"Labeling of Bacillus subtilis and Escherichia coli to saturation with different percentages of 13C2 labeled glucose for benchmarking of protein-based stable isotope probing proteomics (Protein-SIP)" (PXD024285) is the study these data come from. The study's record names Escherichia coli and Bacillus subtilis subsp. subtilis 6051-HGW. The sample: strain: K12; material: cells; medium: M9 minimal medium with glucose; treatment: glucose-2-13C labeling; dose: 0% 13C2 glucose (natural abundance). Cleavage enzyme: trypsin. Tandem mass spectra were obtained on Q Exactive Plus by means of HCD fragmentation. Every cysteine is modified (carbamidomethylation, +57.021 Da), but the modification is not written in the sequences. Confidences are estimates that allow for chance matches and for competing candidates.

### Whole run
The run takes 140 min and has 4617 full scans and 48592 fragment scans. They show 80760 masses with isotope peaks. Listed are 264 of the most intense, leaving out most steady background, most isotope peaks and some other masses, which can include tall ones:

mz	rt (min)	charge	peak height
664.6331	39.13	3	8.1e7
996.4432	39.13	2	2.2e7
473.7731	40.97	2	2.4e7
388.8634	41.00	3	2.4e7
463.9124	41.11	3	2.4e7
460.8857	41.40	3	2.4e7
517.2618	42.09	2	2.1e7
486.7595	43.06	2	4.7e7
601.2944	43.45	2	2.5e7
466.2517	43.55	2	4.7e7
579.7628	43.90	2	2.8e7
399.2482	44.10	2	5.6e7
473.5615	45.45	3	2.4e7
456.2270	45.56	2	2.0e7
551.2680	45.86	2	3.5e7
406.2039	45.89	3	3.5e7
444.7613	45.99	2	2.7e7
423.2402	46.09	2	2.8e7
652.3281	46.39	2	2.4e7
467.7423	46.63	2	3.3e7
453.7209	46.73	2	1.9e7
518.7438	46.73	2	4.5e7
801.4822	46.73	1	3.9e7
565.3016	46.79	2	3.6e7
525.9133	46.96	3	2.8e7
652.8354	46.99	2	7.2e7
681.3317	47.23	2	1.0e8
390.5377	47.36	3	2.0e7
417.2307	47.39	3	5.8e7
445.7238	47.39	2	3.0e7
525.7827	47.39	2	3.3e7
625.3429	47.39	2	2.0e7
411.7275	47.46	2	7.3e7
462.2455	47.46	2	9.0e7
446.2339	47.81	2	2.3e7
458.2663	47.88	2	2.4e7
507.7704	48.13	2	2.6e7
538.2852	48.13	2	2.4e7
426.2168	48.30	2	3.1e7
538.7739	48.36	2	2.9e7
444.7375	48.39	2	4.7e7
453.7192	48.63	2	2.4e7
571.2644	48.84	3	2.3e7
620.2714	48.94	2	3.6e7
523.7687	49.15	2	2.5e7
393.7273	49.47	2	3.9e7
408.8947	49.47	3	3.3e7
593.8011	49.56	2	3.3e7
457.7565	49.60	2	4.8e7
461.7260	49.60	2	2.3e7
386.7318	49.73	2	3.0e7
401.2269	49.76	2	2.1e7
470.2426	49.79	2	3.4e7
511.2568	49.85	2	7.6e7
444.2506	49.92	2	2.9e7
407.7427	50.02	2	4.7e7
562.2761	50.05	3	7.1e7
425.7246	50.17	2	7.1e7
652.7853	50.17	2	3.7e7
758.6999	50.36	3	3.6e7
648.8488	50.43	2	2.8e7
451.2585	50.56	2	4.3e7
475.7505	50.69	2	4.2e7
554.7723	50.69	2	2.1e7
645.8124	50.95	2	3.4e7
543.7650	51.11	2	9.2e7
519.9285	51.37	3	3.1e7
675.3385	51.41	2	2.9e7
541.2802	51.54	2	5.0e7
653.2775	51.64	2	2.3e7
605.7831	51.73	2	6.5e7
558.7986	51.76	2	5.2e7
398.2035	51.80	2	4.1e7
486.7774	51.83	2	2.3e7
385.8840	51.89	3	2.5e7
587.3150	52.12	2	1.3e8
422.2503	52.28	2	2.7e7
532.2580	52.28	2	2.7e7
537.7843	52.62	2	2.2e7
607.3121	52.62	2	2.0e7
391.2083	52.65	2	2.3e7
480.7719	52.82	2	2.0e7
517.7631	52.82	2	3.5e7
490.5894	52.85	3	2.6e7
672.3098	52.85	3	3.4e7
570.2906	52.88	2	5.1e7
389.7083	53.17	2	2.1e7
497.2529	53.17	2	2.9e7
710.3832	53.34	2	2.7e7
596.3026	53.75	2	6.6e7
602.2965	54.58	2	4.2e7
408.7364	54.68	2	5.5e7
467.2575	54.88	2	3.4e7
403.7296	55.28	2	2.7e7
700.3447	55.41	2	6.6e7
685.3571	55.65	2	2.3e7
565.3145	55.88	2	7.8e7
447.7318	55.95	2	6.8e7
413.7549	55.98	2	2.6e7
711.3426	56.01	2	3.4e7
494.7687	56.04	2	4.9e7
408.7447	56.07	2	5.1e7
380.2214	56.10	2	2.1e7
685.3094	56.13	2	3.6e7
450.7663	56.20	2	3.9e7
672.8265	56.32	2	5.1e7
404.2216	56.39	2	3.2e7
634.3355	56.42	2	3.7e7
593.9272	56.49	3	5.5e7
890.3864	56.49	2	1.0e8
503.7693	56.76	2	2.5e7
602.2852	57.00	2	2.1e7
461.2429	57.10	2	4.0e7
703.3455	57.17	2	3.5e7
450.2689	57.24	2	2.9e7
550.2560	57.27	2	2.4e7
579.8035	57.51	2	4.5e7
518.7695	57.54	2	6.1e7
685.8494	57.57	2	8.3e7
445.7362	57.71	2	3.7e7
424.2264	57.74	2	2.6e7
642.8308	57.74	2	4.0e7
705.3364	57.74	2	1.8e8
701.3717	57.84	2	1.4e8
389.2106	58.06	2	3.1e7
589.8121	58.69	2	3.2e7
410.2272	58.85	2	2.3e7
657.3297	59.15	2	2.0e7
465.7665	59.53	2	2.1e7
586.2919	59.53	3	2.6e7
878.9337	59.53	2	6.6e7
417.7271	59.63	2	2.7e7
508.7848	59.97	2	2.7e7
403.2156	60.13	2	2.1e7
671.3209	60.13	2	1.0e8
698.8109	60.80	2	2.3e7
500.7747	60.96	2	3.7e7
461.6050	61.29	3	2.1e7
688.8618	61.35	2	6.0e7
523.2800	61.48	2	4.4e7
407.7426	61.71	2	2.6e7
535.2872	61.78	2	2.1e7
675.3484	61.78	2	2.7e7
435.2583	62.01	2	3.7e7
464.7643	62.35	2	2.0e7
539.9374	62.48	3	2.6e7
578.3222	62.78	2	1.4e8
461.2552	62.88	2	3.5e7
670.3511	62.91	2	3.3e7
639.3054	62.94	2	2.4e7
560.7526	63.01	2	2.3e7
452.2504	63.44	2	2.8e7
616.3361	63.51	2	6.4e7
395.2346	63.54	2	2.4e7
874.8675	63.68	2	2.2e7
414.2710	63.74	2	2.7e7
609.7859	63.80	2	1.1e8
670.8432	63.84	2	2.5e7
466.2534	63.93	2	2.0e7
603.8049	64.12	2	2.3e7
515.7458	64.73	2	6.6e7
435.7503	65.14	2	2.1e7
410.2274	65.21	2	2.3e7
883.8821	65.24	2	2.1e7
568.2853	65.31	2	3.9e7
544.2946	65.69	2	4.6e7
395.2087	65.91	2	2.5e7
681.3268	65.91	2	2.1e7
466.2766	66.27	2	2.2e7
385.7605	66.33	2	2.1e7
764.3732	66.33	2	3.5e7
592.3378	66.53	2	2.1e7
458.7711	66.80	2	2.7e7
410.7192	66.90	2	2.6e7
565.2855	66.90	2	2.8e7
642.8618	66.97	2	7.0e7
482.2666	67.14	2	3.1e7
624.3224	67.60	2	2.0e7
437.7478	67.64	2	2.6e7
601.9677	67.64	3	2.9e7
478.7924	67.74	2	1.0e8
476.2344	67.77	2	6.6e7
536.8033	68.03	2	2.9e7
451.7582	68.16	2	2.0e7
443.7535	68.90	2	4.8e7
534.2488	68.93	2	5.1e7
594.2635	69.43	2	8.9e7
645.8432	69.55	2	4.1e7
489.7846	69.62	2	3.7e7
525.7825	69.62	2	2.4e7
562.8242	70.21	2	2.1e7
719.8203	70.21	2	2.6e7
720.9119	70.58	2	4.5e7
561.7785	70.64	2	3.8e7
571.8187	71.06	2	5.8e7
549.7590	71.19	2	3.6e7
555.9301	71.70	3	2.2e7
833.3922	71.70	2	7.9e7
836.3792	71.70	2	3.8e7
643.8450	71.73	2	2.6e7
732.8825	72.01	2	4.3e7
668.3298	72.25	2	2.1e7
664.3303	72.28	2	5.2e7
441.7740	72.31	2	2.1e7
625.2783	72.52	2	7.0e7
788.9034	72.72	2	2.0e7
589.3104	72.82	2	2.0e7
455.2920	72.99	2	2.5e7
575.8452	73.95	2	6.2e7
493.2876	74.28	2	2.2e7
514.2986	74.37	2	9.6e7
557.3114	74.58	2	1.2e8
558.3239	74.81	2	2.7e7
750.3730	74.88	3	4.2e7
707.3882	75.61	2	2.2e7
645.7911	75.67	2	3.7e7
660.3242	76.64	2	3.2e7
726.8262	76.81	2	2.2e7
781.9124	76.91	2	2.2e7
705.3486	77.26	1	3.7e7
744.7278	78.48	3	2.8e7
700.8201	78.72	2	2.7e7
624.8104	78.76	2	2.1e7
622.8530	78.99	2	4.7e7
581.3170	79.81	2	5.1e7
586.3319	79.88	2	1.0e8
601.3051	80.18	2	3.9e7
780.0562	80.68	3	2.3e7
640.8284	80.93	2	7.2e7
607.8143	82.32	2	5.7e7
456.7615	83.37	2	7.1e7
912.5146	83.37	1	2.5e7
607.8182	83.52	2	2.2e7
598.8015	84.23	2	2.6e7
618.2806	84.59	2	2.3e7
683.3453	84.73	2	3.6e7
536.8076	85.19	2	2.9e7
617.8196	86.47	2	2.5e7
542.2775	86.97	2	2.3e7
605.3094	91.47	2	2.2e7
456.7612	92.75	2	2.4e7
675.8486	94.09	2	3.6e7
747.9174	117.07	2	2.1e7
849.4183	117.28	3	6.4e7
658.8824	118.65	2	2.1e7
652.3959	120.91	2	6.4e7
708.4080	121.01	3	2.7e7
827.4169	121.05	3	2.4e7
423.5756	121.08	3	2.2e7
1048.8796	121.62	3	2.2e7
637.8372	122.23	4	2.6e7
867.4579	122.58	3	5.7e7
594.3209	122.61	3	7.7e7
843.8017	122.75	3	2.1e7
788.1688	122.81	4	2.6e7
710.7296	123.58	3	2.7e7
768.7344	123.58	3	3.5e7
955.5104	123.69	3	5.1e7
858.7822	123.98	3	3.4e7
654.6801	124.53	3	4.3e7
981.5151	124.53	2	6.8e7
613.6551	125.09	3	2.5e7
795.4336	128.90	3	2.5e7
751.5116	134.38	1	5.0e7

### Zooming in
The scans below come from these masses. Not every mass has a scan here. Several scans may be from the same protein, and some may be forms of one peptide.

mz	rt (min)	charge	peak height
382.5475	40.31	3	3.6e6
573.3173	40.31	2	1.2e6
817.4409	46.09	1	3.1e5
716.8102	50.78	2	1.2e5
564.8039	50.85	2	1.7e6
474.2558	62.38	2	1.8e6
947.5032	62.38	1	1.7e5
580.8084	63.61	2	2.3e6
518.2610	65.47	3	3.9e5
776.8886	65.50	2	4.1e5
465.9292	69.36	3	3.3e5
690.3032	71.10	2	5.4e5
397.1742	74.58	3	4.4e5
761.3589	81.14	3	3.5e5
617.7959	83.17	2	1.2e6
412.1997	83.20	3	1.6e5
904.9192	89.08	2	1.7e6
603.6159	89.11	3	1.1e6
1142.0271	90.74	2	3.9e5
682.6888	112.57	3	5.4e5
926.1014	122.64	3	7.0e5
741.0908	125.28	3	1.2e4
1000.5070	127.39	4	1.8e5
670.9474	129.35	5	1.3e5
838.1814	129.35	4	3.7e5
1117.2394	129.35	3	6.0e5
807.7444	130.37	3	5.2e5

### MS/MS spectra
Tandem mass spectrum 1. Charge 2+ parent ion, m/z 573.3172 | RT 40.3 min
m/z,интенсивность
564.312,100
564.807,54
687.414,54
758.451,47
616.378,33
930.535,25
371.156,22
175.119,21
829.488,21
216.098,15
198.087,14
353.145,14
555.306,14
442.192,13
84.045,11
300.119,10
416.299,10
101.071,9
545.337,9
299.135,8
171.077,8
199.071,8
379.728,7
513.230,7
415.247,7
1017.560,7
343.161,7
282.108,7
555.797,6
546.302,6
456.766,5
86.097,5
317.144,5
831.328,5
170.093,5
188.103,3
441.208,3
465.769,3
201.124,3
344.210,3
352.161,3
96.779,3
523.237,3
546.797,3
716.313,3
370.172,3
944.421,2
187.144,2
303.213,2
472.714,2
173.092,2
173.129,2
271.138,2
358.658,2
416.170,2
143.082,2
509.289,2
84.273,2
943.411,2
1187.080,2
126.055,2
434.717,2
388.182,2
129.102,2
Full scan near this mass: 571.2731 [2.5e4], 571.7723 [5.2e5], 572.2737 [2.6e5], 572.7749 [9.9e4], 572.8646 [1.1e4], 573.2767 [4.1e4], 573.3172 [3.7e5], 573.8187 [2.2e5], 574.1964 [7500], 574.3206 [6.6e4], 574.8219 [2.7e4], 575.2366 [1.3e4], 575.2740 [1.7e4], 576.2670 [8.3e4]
Best hit: QSTAAAAEIKR
Conf.: confident, 99%
Assigned peaks: 84.05 [Imm-E-H2O]; 86.10 [Imm-L/I]; 101.07 [a1]; 143.08 [internal AA]; 173.09 [internal TA]; 175.12 [y1]; 188.10 [a2]; 198.09 [b2-H2O]; 199.07 [b2-NH3]; 216.10 [b2]; 299.14 [b3-H2O]; 300.12 [b3-NH3]; 303.21 [y2]; 317.14 [b3]; 343.16 [internal AAAE]; 344.21 [y6^2+]; 370.17 [b4-H2O]; 371.16 [b4-NH3]; 379.73 [y7^2+]; 388.18 [b4]; 415.25 [y8^2+]; 416.30 [y3]; 441.21 [b5-H2O]; 442.19 [b5-NH3]; 456.77 [y9-H2O^2+]; 465.77 [y9^2+]; 509.29 [y10^2+]; 513.23 [b6-NH3]; 545.34 [y4]; 564.31 [precursor-H2O^2+]; 564.81 [precursor-NH3^2+]; 616.38 [y5]; 687.41 [y6]; 758.45 [y7]; 829.49 [y8]; 930.54 [y9]; 1017.56 [y10]

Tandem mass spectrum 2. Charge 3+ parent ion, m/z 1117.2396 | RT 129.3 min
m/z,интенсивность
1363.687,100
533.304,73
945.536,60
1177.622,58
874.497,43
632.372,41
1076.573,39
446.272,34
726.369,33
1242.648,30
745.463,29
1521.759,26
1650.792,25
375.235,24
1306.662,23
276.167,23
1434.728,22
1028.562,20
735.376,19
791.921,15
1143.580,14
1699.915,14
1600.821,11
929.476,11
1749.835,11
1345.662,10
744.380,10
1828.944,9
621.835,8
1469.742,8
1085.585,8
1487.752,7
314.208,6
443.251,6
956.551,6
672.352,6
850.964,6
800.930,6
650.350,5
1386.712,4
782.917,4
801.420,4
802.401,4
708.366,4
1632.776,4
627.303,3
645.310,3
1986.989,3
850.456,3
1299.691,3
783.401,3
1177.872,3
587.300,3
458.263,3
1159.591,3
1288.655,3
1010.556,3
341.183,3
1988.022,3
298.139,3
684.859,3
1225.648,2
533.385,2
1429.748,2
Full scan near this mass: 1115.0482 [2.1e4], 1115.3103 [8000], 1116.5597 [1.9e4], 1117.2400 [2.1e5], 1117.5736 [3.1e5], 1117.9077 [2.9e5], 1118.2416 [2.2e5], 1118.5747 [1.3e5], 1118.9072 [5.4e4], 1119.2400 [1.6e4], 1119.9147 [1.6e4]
Best hit: SLIEDSVGKVDVGSTLVESAGETMAEIVSAVTR
Conf.: confident, 99%
Assigned peaks: 276.17 [y2]; 314.21 [b3]; 375.24 [y3]; 443.25 [b4]; 446.27 [y4]; 533.30 [y5]; 621.84 [b12^2+]; 627.30 [b6-H2O]; 632.37 [y6]; 645.31 [b6]; 650.35 [b13^2+]; 684.86 [b14-H2O^2+]; 726.37 [b7-H2O]; 735.38 [b15-H2O^2+]; 744.38 [b7]; 745.46 [y7]; 783.40 [b8-H2O]; 791.92 [b16-H2O^2+]; 800.93 [b16^2+]; 850.46 [b17^2+]; 850.96 [b17^2+ M+1]; 874.50 [y8]; 929.48 [b9]; 945.54 [y9]; 1010.56 [b10-H2O]; 1028.56 [b10]; 1076.57 [y10]; 1143.58 [b11]; 1177.62 [y11]; 1225.65 [b12-NH3]; 1242.65 [b12]; 1288.66 [y12-H2O]; 1299.69 [b13]; 1306.66 [y12]; 1345.66 [y13-H2O]; 1363.69 [y13]; 1386.71 [b14]; 1434.73 [y14]; 1469.74 [b15-H2O]; 1487.75 [b15]; 1521.76 [y15]; 1600.82 [b16]; 1632.78 [y16-H2O]; 1650.79 [y16]; 1699.92 [b17]; 1749.84 [y17]; 1828.94 [b18]; 1986.99 [b20]

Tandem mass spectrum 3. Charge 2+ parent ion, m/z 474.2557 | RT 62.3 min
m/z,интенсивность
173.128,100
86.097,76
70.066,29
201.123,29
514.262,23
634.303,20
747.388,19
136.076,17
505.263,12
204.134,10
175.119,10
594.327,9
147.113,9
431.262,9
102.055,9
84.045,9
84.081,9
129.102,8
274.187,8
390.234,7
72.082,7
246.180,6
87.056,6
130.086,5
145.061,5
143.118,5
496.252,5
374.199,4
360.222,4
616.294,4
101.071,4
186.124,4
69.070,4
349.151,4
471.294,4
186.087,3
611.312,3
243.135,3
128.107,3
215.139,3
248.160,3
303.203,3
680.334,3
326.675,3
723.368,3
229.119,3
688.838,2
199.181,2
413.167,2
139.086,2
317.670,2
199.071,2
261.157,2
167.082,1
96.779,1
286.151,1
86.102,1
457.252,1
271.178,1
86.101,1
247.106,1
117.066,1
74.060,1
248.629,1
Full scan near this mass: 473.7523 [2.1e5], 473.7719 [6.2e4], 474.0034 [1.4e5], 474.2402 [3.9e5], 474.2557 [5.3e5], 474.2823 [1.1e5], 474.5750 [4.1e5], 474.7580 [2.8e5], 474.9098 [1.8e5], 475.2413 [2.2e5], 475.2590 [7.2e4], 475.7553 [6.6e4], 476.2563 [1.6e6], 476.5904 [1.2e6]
Best hit: SLIEDSVGK
Conf.: confident, 99%
Assigned peaks: 72.08 [Imm-V]; 84.05 [Imm-E-H2O]; 84.08 [Imm-K-NH3]; 86.10 [Imm-L/I]; 102.06 [Imm-E]; 129.10 [y1-H2O]; 130.09 [y1-NH3]; 147.11 [y1]; 173.13 [a2]; 186.12 [y2-H2O]; 201.12 [b2]; 204.13 [y2]; 215.14 [internal IE-CO]; 243.14 [internal IE]; 303.20 [y3]; 374.20 [y7^2+]; 390.23 [y4]; 505.26 [y5]; 616.29 [y6-H2O]; 634.30 [y6]; 747.39 [y7]
Likely also present: ERLDPSEYANVK, 3+, precursor 474.24. Ions: 246.18 [y2]; 286.15 [b2]; 360.22 [y3]; 431.26 [y4]; 514.26 [b4]; 594.33 [y5]; 611.31 [b5]; 723.37 [y6]

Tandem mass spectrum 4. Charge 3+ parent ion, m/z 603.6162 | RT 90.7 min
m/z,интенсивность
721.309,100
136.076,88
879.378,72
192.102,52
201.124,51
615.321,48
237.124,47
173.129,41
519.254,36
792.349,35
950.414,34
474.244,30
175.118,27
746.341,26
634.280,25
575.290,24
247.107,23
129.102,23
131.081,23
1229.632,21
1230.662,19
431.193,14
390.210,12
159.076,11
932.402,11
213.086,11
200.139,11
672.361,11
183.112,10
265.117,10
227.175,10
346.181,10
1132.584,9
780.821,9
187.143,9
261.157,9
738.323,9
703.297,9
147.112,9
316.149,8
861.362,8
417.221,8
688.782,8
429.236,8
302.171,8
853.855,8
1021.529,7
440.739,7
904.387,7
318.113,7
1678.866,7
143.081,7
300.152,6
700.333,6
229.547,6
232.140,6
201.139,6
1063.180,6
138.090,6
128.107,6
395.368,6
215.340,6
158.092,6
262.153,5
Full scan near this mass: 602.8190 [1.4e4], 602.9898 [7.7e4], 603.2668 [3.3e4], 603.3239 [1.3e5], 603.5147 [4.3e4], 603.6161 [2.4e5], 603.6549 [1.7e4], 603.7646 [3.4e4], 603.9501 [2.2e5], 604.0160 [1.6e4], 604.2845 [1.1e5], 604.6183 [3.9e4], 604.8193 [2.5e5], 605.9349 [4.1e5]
Best hit: VTDIMGEIASASDEQSR
Conf.: confident, 99%
Assigned peaks: 131.08 [internal AS-CO]; 158.09 [y1-NH3]; 159.08 [internal AS]; 173.13 [a2]; 175.12 [y1]; 183.11 [b2-H2O]; 201.12 [b2]; 262.15 [y2]; 316.15 [b3]; 318.11 [internal MGE]; 390.21 [y3]; 429.24 [b4]; 431.19 [y8-H2O^2+]; 519.25 [y4]; 634.28 [y5]; 703.30 [y6-H2O]; 721.31 [y6]; 746.34 [b7]; 792.35 [y7]; 861.36 [y8-H2O]; 879.38 [y8]; 932.40 [y9-H2O]; 950.41 [y9]

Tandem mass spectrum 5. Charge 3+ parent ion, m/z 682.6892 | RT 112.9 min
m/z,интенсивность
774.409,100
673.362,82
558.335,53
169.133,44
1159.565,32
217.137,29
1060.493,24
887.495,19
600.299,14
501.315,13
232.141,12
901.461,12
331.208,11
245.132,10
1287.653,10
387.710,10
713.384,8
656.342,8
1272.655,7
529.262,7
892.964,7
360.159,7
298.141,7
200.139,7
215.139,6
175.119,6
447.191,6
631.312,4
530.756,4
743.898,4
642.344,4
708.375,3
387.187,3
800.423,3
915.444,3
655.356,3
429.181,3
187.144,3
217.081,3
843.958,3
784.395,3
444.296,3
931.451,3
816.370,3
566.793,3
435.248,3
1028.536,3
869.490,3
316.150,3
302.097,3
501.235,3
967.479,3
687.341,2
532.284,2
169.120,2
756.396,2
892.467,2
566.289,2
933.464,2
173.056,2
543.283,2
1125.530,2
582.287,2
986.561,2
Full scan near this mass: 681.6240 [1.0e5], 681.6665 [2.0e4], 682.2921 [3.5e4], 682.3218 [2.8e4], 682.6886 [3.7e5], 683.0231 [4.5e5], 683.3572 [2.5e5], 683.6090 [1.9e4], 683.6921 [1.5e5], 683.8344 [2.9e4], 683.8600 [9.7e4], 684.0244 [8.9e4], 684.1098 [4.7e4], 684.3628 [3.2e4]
Best hit: LMDSIAKGDEVLTNGGLVGR via the M+1 peak
Conf.: fairly confident, 90%
Assigned peaks: 175.12 [y1]; 217.14 [a2]; 232.14 [y2]; 245.13 [b2]; 298.14 [internal DSI-H2O]; 302.10 [internal GDE]; 316.15 [internal DSI]; 331.21 [y3]; 360.16 [b3]; 387.19 [internal DSIA]; 429.18 [b4-H2O]; 435.25 [y9-NH3^2+]; 444.30 [y4]; 447.19 [b4]; 501.32 [y5]; 530.76 [b10^2+]; 558.34 [y6]; 631.31 [b6]; 655.36 [y7-NH3]; 756.40 [y8-NH3]; 869.49 [y9-NH3]; 892.47 [y18-NH3^2+]; 892.96 [y18-NH3^2+ M+1]; 931.45 [b9]; 1060.49 [b10]; 1159.57 [b11]; 1272.66 [b12]

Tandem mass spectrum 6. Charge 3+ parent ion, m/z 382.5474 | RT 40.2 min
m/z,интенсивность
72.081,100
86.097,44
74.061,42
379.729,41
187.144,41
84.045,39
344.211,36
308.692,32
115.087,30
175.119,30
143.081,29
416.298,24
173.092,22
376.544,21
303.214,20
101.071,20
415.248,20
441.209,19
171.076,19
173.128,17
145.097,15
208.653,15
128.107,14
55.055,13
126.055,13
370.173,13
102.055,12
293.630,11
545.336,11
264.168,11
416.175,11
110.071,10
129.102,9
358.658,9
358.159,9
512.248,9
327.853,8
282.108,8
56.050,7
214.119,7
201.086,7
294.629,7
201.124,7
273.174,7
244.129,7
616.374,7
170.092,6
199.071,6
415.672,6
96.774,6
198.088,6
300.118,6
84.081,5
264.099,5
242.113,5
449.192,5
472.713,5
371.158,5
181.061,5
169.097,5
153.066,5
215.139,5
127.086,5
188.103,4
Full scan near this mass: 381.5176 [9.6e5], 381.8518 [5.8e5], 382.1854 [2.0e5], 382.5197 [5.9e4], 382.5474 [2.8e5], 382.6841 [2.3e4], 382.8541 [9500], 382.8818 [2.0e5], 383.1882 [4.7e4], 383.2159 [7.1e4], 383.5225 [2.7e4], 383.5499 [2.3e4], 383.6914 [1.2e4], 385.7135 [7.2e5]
Same neutral mass as scan 1, in a different charge state and at about the same time. Recurring here: that scan's y1, y2, y3, y4, y5, y6^2+, y7^2+ and y8^2+.
Best hit: QSTAAAAEIKR
Conf.: confident, 99%
Assigned peaks: 74.06 [Imm-T]; 84.05 [Imm-E-H2O]; 84.08 [Imm-K-NH3]; 86.10 [Imm-L/I]; 101.07 [a1]; 102.06 [Imm-E]; 115.09 [internal AA-CO]; 143.08 [internal AA]; 145.10 [internal TA-CO]; 173.09 [internal TA]; 175.12 [y1]; 188.10 [a2]; 198.09 [b2-H2O]; 199.07 [b2-NH3]; 201.09 [internal AE]; 208.65 [y3^2+]; 214.12 [internal AAA]; 244.13 [internal TAA]; 264.17 [y4-H2O^2+]; 273.17 [y4^2+]; 300.12 [b3-NH3]; 303.21 [y2]; 308.69 [y5^2+]; 344.21 [y6^2+]; 370.17 [b4-H2O]; 371.16 [b4-NH3]; 376.54 [precursor-H2O^3+]; 379.73 [y7^2+]; 415.25 [y8^2+]; 416.30 [y3]; 441.21 [b5-H2O]; 512.25 [b6-H2O]; 545.34 [y4]; 616.37 [y5]

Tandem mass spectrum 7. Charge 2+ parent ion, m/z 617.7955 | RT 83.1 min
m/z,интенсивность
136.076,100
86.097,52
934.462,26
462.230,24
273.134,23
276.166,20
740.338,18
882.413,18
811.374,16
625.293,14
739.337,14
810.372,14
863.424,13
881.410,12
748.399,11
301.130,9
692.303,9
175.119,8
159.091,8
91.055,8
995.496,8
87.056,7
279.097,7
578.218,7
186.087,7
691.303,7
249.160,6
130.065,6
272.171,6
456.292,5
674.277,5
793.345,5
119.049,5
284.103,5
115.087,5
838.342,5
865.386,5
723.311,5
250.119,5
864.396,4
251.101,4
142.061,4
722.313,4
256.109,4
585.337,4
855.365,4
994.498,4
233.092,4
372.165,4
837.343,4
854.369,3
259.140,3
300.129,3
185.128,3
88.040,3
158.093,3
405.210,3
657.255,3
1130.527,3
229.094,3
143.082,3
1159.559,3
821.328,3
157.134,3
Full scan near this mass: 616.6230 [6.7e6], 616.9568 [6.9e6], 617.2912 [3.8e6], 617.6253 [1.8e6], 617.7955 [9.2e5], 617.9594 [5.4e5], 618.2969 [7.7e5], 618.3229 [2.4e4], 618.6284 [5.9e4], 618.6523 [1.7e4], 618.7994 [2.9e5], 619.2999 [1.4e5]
Best hit: NWADYEALPR
Conf.: confident, 99%
Assigned peaks: 86.10 [Imm-L/I]; 87.06 [a1]; 88.04 [Imm-D]; 136.08 [Imm-Y]; 157.13 [internal AL-CO]; 158.09 [y1-NH3]; 159.09 [Imm-W]; 175.12 [y1]; 185.13 [internal AL]; 272.17 [y2]; 273.13 [a2]; 284.10 [b2-NH3]; 301.13 [b2]; 372.17 [b3]; 456.29 [y4]; 585.34 [y5]; 748.40 [y6]; 863.42 [y7]; 934.46 [y8]
Likely also present: YDANNIYLAANYGETR, 3+, precursor 616.62. Ions: 276.17 [y2]; 279.10 [b2]; 405.21 [y3]; 462.23 [y4]; 578.22 [b5]; 625.29 [y5]; 691.30 [b6]; 739.34 [y6]; 810.37 [y7]; 854.37 [b7]; 881.41 [y8]; 994.50 [y9]

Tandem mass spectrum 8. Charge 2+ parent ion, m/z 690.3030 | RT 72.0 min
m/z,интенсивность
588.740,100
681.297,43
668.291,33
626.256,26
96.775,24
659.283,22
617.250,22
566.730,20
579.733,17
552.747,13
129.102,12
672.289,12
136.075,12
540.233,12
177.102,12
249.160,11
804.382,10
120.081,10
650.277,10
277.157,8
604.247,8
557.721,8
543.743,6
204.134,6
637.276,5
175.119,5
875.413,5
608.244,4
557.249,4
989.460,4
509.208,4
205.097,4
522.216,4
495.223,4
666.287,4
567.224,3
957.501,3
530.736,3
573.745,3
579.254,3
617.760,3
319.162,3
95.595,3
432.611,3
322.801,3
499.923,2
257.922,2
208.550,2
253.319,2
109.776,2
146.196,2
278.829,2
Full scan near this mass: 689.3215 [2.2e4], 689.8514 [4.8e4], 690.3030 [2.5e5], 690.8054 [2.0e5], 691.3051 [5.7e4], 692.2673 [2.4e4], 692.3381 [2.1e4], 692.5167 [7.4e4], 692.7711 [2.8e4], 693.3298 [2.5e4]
Best hit: unknown

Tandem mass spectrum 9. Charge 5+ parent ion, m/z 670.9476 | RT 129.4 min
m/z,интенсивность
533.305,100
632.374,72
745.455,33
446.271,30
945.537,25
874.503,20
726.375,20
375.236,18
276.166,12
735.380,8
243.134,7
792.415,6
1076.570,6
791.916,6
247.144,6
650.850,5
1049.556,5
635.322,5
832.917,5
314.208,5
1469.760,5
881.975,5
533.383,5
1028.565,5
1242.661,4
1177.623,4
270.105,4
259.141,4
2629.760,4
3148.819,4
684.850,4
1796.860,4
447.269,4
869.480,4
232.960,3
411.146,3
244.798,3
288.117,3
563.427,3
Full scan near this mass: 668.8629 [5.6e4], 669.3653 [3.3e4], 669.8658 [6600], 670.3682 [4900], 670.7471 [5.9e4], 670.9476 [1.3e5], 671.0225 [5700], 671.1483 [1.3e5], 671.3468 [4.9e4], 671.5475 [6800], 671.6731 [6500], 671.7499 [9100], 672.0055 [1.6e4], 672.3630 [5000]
Best hit: SLIEDSVGKVDVGSTLVESAGETMAEIVSAVTR via the M+1 peak
Conf.: fairly confident, 90%
Assigned peaks: 243.13 [internal IE]; 259.14 [y2-NH3]; 276.17 [y2]; 288.12 [internal ESA]; 314.21 [b3]; 375.24 [y3]; 446.27 [y4]; 533.31 [y5]; 632.37 [y6]; 684.85 [b14-H2O^2+]; 726.38 [b7-H2O]; 735.38 [b15-H2O^2+]; 745.46 [y7]; 791.92 [b16-H2O^2+]; 792.42 [b16-NH3^2+]; 874.50 [y8]; 945.54 [y9]; 1028.57 [b10]; 1076.57 [y10]; 1177.62 [y11]; 1242.66 [b12]; 1469.76 [b15-H2O]

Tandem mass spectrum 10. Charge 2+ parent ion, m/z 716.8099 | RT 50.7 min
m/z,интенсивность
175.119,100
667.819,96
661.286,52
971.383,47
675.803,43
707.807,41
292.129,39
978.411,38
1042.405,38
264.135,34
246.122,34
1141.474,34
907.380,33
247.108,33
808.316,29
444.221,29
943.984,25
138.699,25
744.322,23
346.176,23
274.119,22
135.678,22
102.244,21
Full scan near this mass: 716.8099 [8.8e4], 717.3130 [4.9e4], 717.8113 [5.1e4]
Best hit: QYVAYM[+15.9949]EQNDR
Conf.: confident, 99%
Assigned peaks: 175.12 [y1]; 264.14 [a2]; 274.12 [b2-H2O]; 292.13 [b2]; 444.22 [b4-H2O]; 661.29 [y5]; 707.81 [precursor-H2O^2+]; 744.32 [y6-CH4SO]; 808.32 [y6]; 907.38 [y7-CH4SO]; 971.38 [y7]; 1042.41 [y8]; 1141.47 [y9]

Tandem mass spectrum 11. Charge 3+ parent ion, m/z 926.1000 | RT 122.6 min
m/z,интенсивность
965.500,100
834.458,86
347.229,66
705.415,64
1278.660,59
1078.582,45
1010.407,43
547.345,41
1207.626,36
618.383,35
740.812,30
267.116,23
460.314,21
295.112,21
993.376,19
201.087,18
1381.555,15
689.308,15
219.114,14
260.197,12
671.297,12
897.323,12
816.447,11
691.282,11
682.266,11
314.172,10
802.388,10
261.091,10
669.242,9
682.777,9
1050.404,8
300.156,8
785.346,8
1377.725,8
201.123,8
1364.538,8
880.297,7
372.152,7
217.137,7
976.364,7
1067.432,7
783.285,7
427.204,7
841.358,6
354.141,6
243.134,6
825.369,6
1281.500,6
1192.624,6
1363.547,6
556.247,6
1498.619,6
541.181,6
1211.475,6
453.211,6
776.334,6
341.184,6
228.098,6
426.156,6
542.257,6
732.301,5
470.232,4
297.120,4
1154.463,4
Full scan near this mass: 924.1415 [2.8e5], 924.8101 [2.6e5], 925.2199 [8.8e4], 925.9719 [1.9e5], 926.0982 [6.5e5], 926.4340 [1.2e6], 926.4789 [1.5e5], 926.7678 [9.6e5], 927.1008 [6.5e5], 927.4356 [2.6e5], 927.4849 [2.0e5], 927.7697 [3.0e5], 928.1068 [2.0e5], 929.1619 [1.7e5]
Best hit: YMMDQNNIGSGSTVAELMESASISLK
Conf.: confident, 99%
Assigned peaks: 201.09 [internal AE]; 201.12 [internal TV]; 243.13 [internal EL]; 260.20 [y2]; 261.09 [internal ME]; 267.12 [a2]; 295.11 [b2]; 300.16 [internal VAE]; 314.17 [internal AEL]; 347.23 [y3]; 426.16 [b3]; 460.31 [y4]; 541.18 [b4]; 547.35 [y5]; 618.38 [y6]; 669.24 [b5]; 705.42 [y7]; 783.29 [b6]; 816.45 [y8-H2O]; 834.46 [y8]; 880.30 [b7-NH3]; 897.32 [b7]; 965.50 [y9]; 993.38 [b8-NH3]; 1010.41 [b8]; 1050.40 [b9-NH3]; 1067.43 [b9]; 1078.58 [y10]; 1154.46 [b10]; 1207.63 [y11]; 1211.48 [b11]; 1278.66 [y12]; 1281.50 [b12-NH3]; 1377.73 [y13]; 1381.56 [b13-H2O]; 1498.62 [b14]

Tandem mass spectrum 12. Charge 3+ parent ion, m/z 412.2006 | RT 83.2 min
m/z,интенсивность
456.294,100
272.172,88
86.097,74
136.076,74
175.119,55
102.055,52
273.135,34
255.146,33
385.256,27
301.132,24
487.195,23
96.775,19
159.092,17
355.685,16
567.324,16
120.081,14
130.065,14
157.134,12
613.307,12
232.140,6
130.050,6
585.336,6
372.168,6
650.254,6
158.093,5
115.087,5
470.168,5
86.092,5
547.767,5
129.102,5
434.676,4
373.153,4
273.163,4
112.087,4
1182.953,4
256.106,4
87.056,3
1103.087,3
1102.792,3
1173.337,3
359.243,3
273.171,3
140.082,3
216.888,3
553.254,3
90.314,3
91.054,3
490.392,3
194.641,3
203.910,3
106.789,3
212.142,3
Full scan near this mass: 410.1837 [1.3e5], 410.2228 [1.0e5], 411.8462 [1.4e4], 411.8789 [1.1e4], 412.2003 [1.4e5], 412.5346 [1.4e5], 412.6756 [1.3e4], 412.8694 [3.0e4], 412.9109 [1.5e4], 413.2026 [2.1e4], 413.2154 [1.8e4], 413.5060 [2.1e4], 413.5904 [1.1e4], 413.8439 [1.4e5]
The same neutral mass as scan 7, in a different charge state and at about the same time. Shared peaks include that scan's b2, b3, y1, y2, y4 and y5.
Best hit: NWADYEALPR
Conf.: confident, 99%
Assigned peaks: 86.10 [Imm-L/I]; 87.06 [a1]; 102.06 [Imm-E]; 112.09 [Imm-R-NH3]; 136.08 [Imm-Y]; 158.09 [y1-NH3]; 159.09 [Imm-W]; 175.12 [y1]; 255.15 [y2-NH3]; 272.17 [y2]; 273.14 [a2]; 301.13 [b2]; 372.17 [b3]; 373.15 [internal WAD]; 385.26 [y3]; 456.29 [y4]; 470.17 [b4-NH3]; 487.20 [b4]; 567.32 [y5-H2O]; 585.34 [y5]; 650.25 [b5]

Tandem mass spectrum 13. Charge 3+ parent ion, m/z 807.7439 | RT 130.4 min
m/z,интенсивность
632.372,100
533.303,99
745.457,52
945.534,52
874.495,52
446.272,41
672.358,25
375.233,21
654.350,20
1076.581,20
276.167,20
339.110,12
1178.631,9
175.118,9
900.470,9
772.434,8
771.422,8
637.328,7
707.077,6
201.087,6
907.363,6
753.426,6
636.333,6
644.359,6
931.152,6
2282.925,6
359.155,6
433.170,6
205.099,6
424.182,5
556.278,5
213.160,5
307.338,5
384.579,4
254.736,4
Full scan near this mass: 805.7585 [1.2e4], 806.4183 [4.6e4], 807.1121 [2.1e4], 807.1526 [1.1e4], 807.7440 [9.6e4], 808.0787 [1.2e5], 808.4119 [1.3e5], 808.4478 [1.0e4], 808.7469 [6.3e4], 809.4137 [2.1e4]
Compared with scan 2, this peptide measures about 928.49 Da lighter. Recurring here: that scan's y3, y4, y5, y6, y7, y8, y9 and y10. Shifted by that mass: scan 2's b17 to 771.42 (b8 here), b18 to 900.47 (b9 here).
Best hit: VDVGSTLVESAGETMAEIVSAVTR
Conf.: confident, 99%
Assigned peaks: 175.12 [y1]; 201.09 [internal AE]; 213.16 [internal LV]; 276.17 [y2]; 359.16 [internal DVGS]; 375.23 [y3]; 446.27 [y4]; 533.30 [y5]; 632.37 [y6]; 644.36 [a7]; 654.35 [b7-H2O]; 672.36 [b7]; 745.46 [y7]; 771.42 [b8]; 874.50 [y8]; 900.47 [b9]; 945.53 [y9]; 1076.58 [y10]

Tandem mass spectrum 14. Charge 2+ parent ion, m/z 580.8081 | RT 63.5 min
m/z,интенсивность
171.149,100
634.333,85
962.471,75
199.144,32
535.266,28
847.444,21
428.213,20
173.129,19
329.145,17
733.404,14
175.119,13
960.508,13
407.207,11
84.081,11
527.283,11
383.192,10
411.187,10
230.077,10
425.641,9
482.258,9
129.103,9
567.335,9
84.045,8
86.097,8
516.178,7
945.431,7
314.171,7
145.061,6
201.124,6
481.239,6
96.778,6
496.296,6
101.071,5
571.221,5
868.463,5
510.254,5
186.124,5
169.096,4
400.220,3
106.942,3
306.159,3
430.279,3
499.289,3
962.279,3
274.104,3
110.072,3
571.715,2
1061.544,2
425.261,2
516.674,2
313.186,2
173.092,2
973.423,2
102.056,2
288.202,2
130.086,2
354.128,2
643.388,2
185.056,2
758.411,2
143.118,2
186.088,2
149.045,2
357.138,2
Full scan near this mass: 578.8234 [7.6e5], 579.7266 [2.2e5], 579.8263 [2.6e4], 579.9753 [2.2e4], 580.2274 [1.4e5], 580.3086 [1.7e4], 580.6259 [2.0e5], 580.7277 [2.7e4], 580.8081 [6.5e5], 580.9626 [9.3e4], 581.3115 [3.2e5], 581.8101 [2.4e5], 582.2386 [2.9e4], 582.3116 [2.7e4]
Best hit: VVDNVVQTMR
Conf.: confident, 99%
Assigned peaks: 84.05 [Imm-Q-NH3]; 101.07 [Imm-Q]; 171.15 [a2]; 175.12 [y1]; 199.14 [b2]; 230.08 [internal DN]; 306.16 [y2]; 313.19 [internal NVV]; 314.17 [b3]; 329.15 [internal VDN]; 400.22 [a4]; 407.21 [y3]; 411.19 [b4-NH3]; 428.21 [b4]; 499.29 [a5]; 510.25 [b5-NH3]; 527.28 [b5]; 535.27 [y4]; 634.33 [y5]; 733.40 [y6]; 847.44 [y7]; 962.47 [y8]; 1061.54 [y9]

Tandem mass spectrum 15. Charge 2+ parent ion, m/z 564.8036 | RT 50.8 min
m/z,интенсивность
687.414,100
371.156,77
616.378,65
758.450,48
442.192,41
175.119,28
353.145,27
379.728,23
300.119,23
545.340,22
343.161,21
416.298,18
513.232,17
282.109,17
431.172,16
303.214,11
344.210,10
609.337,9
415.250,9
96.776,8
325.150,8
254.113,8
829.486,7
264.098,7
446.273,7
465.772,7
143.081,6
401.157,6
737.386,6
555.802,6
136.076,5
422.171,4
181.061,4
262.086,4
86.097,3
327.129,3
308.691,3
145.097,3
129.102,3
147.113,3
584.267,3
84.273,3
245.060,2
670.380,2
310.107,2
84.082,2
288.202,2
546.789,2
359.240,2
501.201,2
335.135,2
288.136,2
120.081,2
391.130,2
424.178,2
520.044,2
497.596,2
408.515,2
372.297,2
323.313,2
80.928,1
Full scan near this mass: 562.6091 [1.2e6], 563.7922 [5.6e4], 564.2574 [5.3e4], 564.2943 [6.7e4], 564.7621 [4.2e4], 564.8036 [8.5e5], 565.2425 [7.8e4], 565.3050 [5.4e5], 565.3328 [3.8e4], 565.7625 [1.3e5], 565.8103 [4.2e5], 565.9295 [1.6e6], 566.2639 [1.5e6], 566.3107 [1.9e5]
Relative to scan 1, this peptide measures about 17.03 Da lighter. Shared peaks include that scan's y5, y6, y6^2+, y7, y7^2+, y8, y8^2+ and y9^2+. Moved by the same mass: that scan's b3 to 300.12, b4 to 371.16.
Best hit: [-17.0265]-QSTAAAAEIKR
Conf.: confident, 99%
Assigned peaks: 84.08 [Imm-K-NH3]; 86.10 [Imm-L/I]; 143.08 [internal AA]; 175.12 [y1]; 181.06 [b2-H2O]; 282.11 [b3-H2O]; 300.12 [b3]; 303.21 [y2]; 308.69 [y5^2+]; 343.16 [a4]; 344.21 [y6^2+]; 353.15 [b4-H2O]; 371.16 [b4]; 379.73 [y7^2+]; 415.25 [y8^2+]; 416.30 [y3]; 424.18 [b5-H2O]; 442.19 [b5]; 465.77 [y9^2+]; 513.23 [b6]; 545.34 [y4]; 555.80 [precursor-H2O^2+]; 584.27 [b7]; 616.38 [y5]; 687.41 [y6]; 758.45 [y7]; 829.49 [y8]

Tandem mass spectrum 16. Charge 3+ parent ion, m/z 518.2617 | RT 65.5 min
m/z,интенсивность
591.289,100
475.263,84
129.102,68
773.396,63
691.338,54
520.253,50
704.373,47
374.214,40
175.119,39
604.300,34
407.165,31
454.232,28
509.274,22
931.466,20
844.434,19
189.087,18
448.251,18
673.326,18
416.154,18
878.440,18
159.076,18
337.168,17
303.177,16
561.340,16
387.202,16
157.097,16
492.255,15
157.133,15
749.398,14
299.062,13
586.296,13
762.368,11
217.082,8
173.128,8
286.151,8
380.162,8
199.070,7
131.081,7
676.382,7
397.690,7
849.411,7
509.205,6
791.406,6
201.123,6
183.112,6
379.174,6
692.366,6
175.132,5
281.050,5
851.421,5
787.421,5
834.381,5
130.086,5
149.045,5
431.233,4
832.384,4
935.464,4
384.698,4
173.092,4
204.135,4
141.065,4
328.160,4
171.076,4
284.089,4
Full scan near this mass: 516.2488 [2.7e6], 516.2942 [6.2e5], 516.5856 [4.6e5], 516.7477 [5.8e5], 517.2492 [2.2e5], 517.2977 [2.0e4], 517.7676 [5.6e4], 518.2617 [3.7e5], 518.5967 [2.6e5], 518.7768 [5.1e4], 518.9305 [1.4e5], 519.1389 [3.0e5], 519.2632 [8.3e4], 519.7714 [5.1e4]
Best hit: [-17.0265]-QASHLALSASETAQR
Conf.: confident, 99%
Assigned peaks: 131.08 [internal AS-CO]; 141.07 [internal AS-H2O]; 159.08 [internal AS]; 173.09 [internal TA]; 173.13 [internal LS-CO]; 175.12 [y1]; 183.11 [internal LS-H2O]; 189.09 [internal SE-CO]; 199.07 [internal SE-H2O]; 201.12 [internal LS]; 217.08 [internal SE]; 286.15 [y2-NH3]; 303.18 [y2]; 337.17 [y6-H2O^2+]; 374.21 [y3]; 379.17 [a4]; 387.20 [b8-H2O^2+]; 407.17 [b4]; 475.26 [y4]; 492.26 [a5]; 520.25 [b5]; 586.30 [y5-H2O]; 591.29 [b6]; 604.30 [y5]; 673.33 [y6-H2O]; 676.38 [a7]; 691.34 [y6]; 704.37 [b7]; 762.37 [y7]; 773.40 [b8-H2O]; 791.41 [b8]; 832.38 [y8-NH3]; 844.43 [b9-H2O]; 849.41 [y8]; 931.47 [b10-H2O]

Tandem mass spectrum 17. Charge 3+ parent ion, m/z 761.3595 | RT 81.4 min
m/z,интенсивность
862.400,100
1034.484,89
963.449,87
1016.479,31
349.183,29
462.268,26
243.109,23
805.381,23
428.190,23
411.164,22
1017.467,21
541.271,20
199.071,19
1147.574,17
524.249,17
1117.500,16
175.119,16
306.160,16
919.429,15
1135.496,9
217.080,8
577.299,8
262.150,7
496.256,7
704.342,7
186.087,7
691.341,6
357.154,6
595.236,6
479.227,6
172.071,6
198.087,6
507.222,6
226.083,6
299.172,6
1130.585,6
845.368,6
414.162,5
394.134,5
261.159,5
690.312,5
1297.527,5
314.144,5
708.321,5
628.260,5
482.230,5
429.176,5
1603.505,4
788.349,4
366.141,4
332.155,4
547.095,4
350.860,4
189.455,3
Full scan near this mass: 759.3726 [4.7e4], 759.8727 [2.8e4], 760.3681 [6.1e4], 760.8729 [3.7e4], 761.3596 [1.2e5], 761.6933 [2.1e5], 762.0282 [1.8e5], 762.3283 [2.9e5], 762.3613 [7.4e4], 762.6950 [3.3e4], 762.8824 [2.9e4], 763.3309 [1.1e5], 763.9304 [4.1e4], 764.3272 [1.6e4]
Best hit: NGANAIYSGASEIATGNNDLSSR
Conf.: confident, 99%
Assigned peaks: 172.07 [b2]; 175.12 [y1]; 186.09 [internal AN]; 199.07 [internal SE-H2O]; 217.08 [internal SE]; 226.08 [b3-NH3]; 243.11 [b3]; 262.15 [y2]; 299.17 [internal NAI]; 314.14 [internal GANA]; 332.16 [y3-NH3]; 349.18 [y3]; 357.15 [b4]; 411.16 [b5-NH3]; 428.19 [b5]; 462.27 [y4]; 482.23 [y9^2+]; 524.25 [b6-NH3]; 541.27 [b6]; 577.30 [y5]; 691.34 [y6]; 704.34 [b7]; 788.35 [y7-NH3]; 805.38 [y7]; 845.37 [y8-NH3]; 862.40 [y8]; 919.43 [b10]; 963.45 [y9]; 1016.48 [y10-H2O]; 1017.47 [y10-NH3]; 1034.48 [y10]; 1117.50 [b12-H2O]; 1135.50 [b12]; 1147.57 [y11]

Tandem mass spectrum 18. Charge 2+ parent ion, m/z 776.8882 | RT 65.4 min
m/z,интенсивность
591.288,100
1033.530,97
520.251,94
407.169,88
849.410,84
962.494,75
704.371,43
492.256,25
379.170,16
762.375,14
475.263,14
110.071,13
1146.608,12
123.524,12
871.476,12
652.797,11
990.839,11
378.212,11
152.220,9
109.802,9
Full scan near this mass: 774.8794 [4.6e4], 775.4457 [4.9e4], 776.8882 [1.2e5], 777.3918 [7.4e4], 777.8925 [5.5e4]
Same neutral mass as scan 16, at another charge and at about the same time. The peaks in common include that scan's b4, b5, b6, b7, y4, y7 and y8.
Best hit: [-17.0265]-QASHLALSASETAQR
Conf.: fairly confident, 90%
Assigned peaks: 110.07 [Imm-H]; 379.17 [a4]; 407.17 [b4]; 475.26 [y4]; 492.26 [a5]; 520.25 [b5]; 591.29 [b6]; 704.37 [b7]; 762.38 [y7]; 849.41 [y8]; 962.49 [y9]; 1033.53 [y10]; 1146.61 [y11]

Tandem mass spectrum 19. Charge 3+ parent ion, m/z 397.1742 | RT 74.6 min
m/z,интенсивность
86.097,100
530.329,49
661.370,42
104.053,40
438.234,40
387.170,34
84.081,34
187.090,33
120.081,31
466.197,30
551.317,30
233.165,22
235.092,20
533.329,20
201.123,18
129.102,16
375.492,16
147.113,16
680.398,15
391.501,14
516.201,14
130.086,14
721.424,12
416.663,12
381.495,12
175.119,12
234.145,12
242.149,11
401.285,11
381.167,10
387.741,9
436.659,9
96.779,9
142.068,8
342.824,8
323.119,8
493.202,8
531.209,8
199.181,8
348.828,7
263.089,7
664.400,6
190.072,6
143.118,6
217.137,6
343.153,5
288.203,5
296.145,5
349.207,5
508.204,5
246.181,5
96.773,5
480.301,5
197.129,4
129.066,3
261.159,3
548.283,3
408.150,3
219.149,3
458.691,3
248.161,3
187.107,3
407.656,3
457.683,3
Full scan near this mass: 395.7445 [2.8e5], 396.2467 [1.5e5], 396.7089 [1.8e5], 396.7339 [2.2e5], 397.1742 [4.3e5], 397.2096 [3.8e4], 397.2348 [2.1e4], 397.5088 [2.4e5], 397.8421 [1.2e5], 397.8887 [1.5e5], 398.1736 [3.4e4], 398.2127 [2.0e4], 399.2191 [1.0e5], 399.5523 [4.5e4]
Best hit: unknown
Seems to contain ions of: AGLIGFSK, 2+, precursor 396.73. Ions: 129.07 [b2]; 147.11 [y1]; 234.15 [y2]; 242.15 [b3]; 438.23 [y4]; 551.32 [y5]; 664.40 [y6]; 721.42 [y7]

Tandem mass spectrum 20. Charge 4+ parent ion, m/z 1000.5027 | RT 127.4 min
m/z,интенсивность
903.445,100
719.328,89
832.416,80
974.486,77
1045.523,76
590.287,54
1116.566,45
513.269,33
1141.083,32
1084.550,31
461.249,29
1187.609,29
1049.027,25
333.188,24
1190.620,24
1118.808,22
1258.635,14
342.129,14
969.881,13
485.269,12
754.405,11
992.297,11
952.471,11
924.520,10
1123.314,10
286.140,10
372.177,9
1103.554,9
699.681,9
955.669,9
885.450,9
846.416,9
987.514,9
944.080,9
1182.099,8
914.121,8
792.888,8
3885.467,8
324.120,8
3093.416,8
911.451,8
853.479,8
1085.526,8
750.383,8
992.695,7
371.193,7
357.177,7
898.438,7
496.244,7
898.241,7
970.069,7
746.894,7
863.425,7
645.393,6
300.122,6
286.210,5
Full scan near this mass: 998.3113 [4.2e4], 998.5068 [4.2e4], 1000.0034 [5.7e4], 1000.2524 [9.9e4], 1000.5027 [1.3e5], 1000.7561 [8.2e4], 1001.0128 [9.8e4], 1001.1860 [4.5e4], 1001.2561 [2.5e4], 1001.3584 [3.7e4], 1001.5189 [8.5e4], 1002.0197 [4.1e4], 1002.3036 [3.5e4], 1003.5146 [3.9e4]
Best hit: GIDQVGLAVAEM[+15.9949]DRVTQQNAALVEESAAAAAALEEQASR
Conf.: fairly confident, 90%
Assigned peaks: 286.14 [b3]; 333.19 [y3]; 357.18 [internal IDQ]; 371.19 [internal AVAE]; 372.18 [internal LEE]; 461.25 [y4]; 485.27 [a5]; 496.24 [b5-NH3]; 513.27 [b5]; 590.29 [y5]; 719.33 [y6]; 754.41 [b8]; 832.42 [y7]; 853.48 [b9]; 885.45 [y8-H2O]; 903.45 [y8]; 924.52 [b10]; 974.49 [y9]; 1045.52 [y10]; 1116.57 [y11]; 1187.61 [y12]; 1258.64 [y13]

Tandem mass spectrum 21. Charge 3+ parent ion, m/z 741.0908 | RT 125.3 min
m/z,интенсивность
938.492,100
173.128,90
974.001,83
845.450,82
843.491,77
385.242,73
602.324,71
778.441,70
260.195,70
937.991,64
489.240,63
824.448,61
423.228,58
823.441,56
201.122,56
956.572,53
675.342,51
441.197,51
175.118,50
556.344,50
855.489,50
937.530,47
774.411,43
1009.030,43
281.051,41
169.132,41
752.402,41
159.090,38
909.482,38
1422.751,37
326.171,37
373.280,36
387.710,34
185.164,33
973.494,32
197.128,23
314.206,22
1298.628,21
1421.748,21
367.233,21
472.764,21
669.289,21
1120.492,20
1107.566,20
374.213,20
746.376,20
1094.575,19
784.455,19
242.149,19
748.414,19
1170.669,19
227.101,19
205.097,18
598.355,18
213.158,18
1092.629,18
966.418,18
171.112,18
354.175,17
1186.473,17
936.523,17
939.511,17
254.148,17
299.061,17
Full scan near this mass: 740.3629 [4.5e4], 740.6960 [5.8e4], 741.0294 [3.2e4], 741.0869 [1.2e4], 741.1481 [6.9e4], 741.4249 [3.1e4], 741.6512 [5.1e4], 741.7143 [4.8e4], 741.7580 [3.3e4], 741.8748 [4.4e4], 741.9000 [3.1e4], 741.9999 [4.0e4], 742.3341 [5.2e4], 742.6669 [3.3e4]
Best hit: TVLALPMPEVDVLNGGLEILK
Conf.: fairly confident, 90%
Assigned peaks: 173.13 [a2]; 201.12 [b2]; 260.20 [y2]; 314.21 [b3]; 326.17 [internal PEV]; 367.23 [b4-H2O]; 373.28 [y3]; 385.24 [b4]; 441.20 [internal PEVD]; 669.29 [internal PMPEVD]; 748.41 [y14^2+]; 843.49 [y8]; 956.57 [y9]; 1170.67 [y11]

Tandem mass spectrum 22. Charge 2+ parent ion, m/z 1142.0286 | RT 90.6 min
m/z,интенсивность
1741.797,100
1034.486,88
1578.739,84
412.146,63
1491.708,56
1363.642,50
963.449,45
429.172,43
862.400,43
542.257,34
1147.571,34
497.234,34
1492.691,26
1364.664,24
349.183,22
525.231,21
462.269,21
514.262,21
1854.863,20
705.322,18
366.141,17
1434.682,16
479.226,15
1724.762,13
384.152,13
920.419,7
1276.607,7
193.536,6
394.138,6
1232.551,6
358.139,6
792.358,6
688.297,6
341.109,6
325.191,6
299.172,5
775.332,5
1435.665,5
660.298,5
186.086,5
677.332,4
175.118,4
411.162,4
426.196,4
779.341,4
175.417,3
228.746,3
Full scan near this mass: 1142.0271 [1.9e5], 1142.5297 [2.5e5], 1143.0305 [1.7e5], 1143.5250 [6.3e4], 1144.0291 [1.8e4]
Best hit: NGAN[+0.9840]AIYSGASEIATGNNDLSSR
Conf.: tentative, 50%
Other possibilities: N[+0.9840]GANAIYSGASEIATGNNDLSSR - doubtful, 25%
Same sequence; the site is what is uncertain.
Assigned peaks (top candidate): 175.12 [y1]; 341.11 [b4-NH3]; 349.18 [y3]; 358.14 [b4]; 411.16 [b5-H2O]; 412.15 [b5-NH3]; 429.17 [b5]; 462.27 [y4]; 514.26 [a6]; 525.23 [b6-NH3]; 542.26 [b6]; 688.30 [b7-NH3]; 705.32 [b7]; 775.33 [b8-NH3]; 792.36 [b8]; 862.40 [y8]; 920.42 [b10]; 963.45 [y9]; 1034.49 [y10]; 1147.57 [y11]; 1232.55 [b13-NH3]; 1276.61 [y12]; 1363.64 [y13]; 1434.68 [y14]; 1491.71 [y15]; 1578.74 [y16]; 1724.76 [y17-NH3]; 1741.80 [y17]; 1854.86 [y18]

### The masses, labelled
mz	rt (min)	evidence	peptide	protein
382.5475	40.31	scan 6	QSTAAAAEIKR	tsr
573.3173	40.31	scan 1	QSTAAAAEIKR	tsr
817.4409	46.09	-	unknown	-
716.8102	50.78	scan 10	QYVAYM[+15.9949]EQNDR	tsr
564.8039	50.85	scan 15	[-17.0265]-QSTAAAAEIKR	tsr
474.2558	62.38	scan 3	SLIEDSVGK	tsr
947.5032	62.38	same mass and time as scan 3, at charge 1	SLIEDSVGK	tsr
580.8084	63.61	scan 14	VVDNVVQTMR	tsr
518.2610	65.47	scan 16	[-17.0265]-QASHLALSASETAQR	tsr
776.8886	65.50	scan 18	[-17.0265]-QASHLALSASETAQR	tsr
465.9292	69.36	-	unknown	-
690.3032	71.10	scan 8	unknown	-
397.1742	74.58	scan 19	unknown	-
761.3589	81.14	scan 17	NGANAIYSGASEIATGNNDLSSR	tsr
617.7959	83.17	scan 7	NWADYEALPR	tsr
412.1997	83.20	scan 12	NWADYEALPR	tsr
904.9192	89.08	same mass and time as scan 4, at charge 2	VTDIMGEIASASDEQSR	tsr (or a close relative)
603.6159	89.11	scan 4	VTDIMGEIASASDEQSR	tsr (or a close relative)
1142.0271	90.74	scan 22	NGAN[+0.9840]AIYSGASEIATGNNDLSSR (only a guess)	tsr, if the peptide is right
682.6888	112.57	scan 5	LMDSIAKGDEVLTNGGLVGR via the M+1 peak	yajC
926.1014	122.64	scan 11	YMMDQNNIGSGSTVAELMESASISLK	tsr
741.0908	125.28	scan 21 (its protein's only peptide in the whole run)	TVLALPMPEVDVLNGGLEILK	bioH (rests on one peptide)
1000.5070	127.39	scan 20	GIDQVGLAVAEM[+15.9949]DRVTQQNAALVEESAAAAAALEEQASR	tsr
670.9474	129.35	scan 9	SLIEDSVGKVDVGSTLVESAGETMAEIVSAVTR via the M+1 peak	tsr
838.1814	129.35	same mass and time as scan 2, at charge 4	SLIEDSVGKVDVGSTLVESAGETMAEIVSAVTR	tsr
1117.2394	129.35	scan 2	SLIEDSVGKVDVGSTLVESAGETMAEIVSAVTR	tsr
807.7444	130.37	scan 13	VDVGSTLVESAGETMAEIVSAVTR	tsr

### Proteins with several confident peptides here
- Scans 1, 2, 3, 4, 6, 7, 9, 10, 11, 12, 13, 14, 15, 16, 17, 18 and 20: 12 peptides of Methyl-accepting chemotaxis protein I (tsr, P02942). These scans cover residues 74-99, 104-113, 117-127, 166-176, 272-294, 325-339, 343-352 and 419-507 of its 551 residues. 1 of the peptides could also come from a close relative. Scan 22 may belong here too.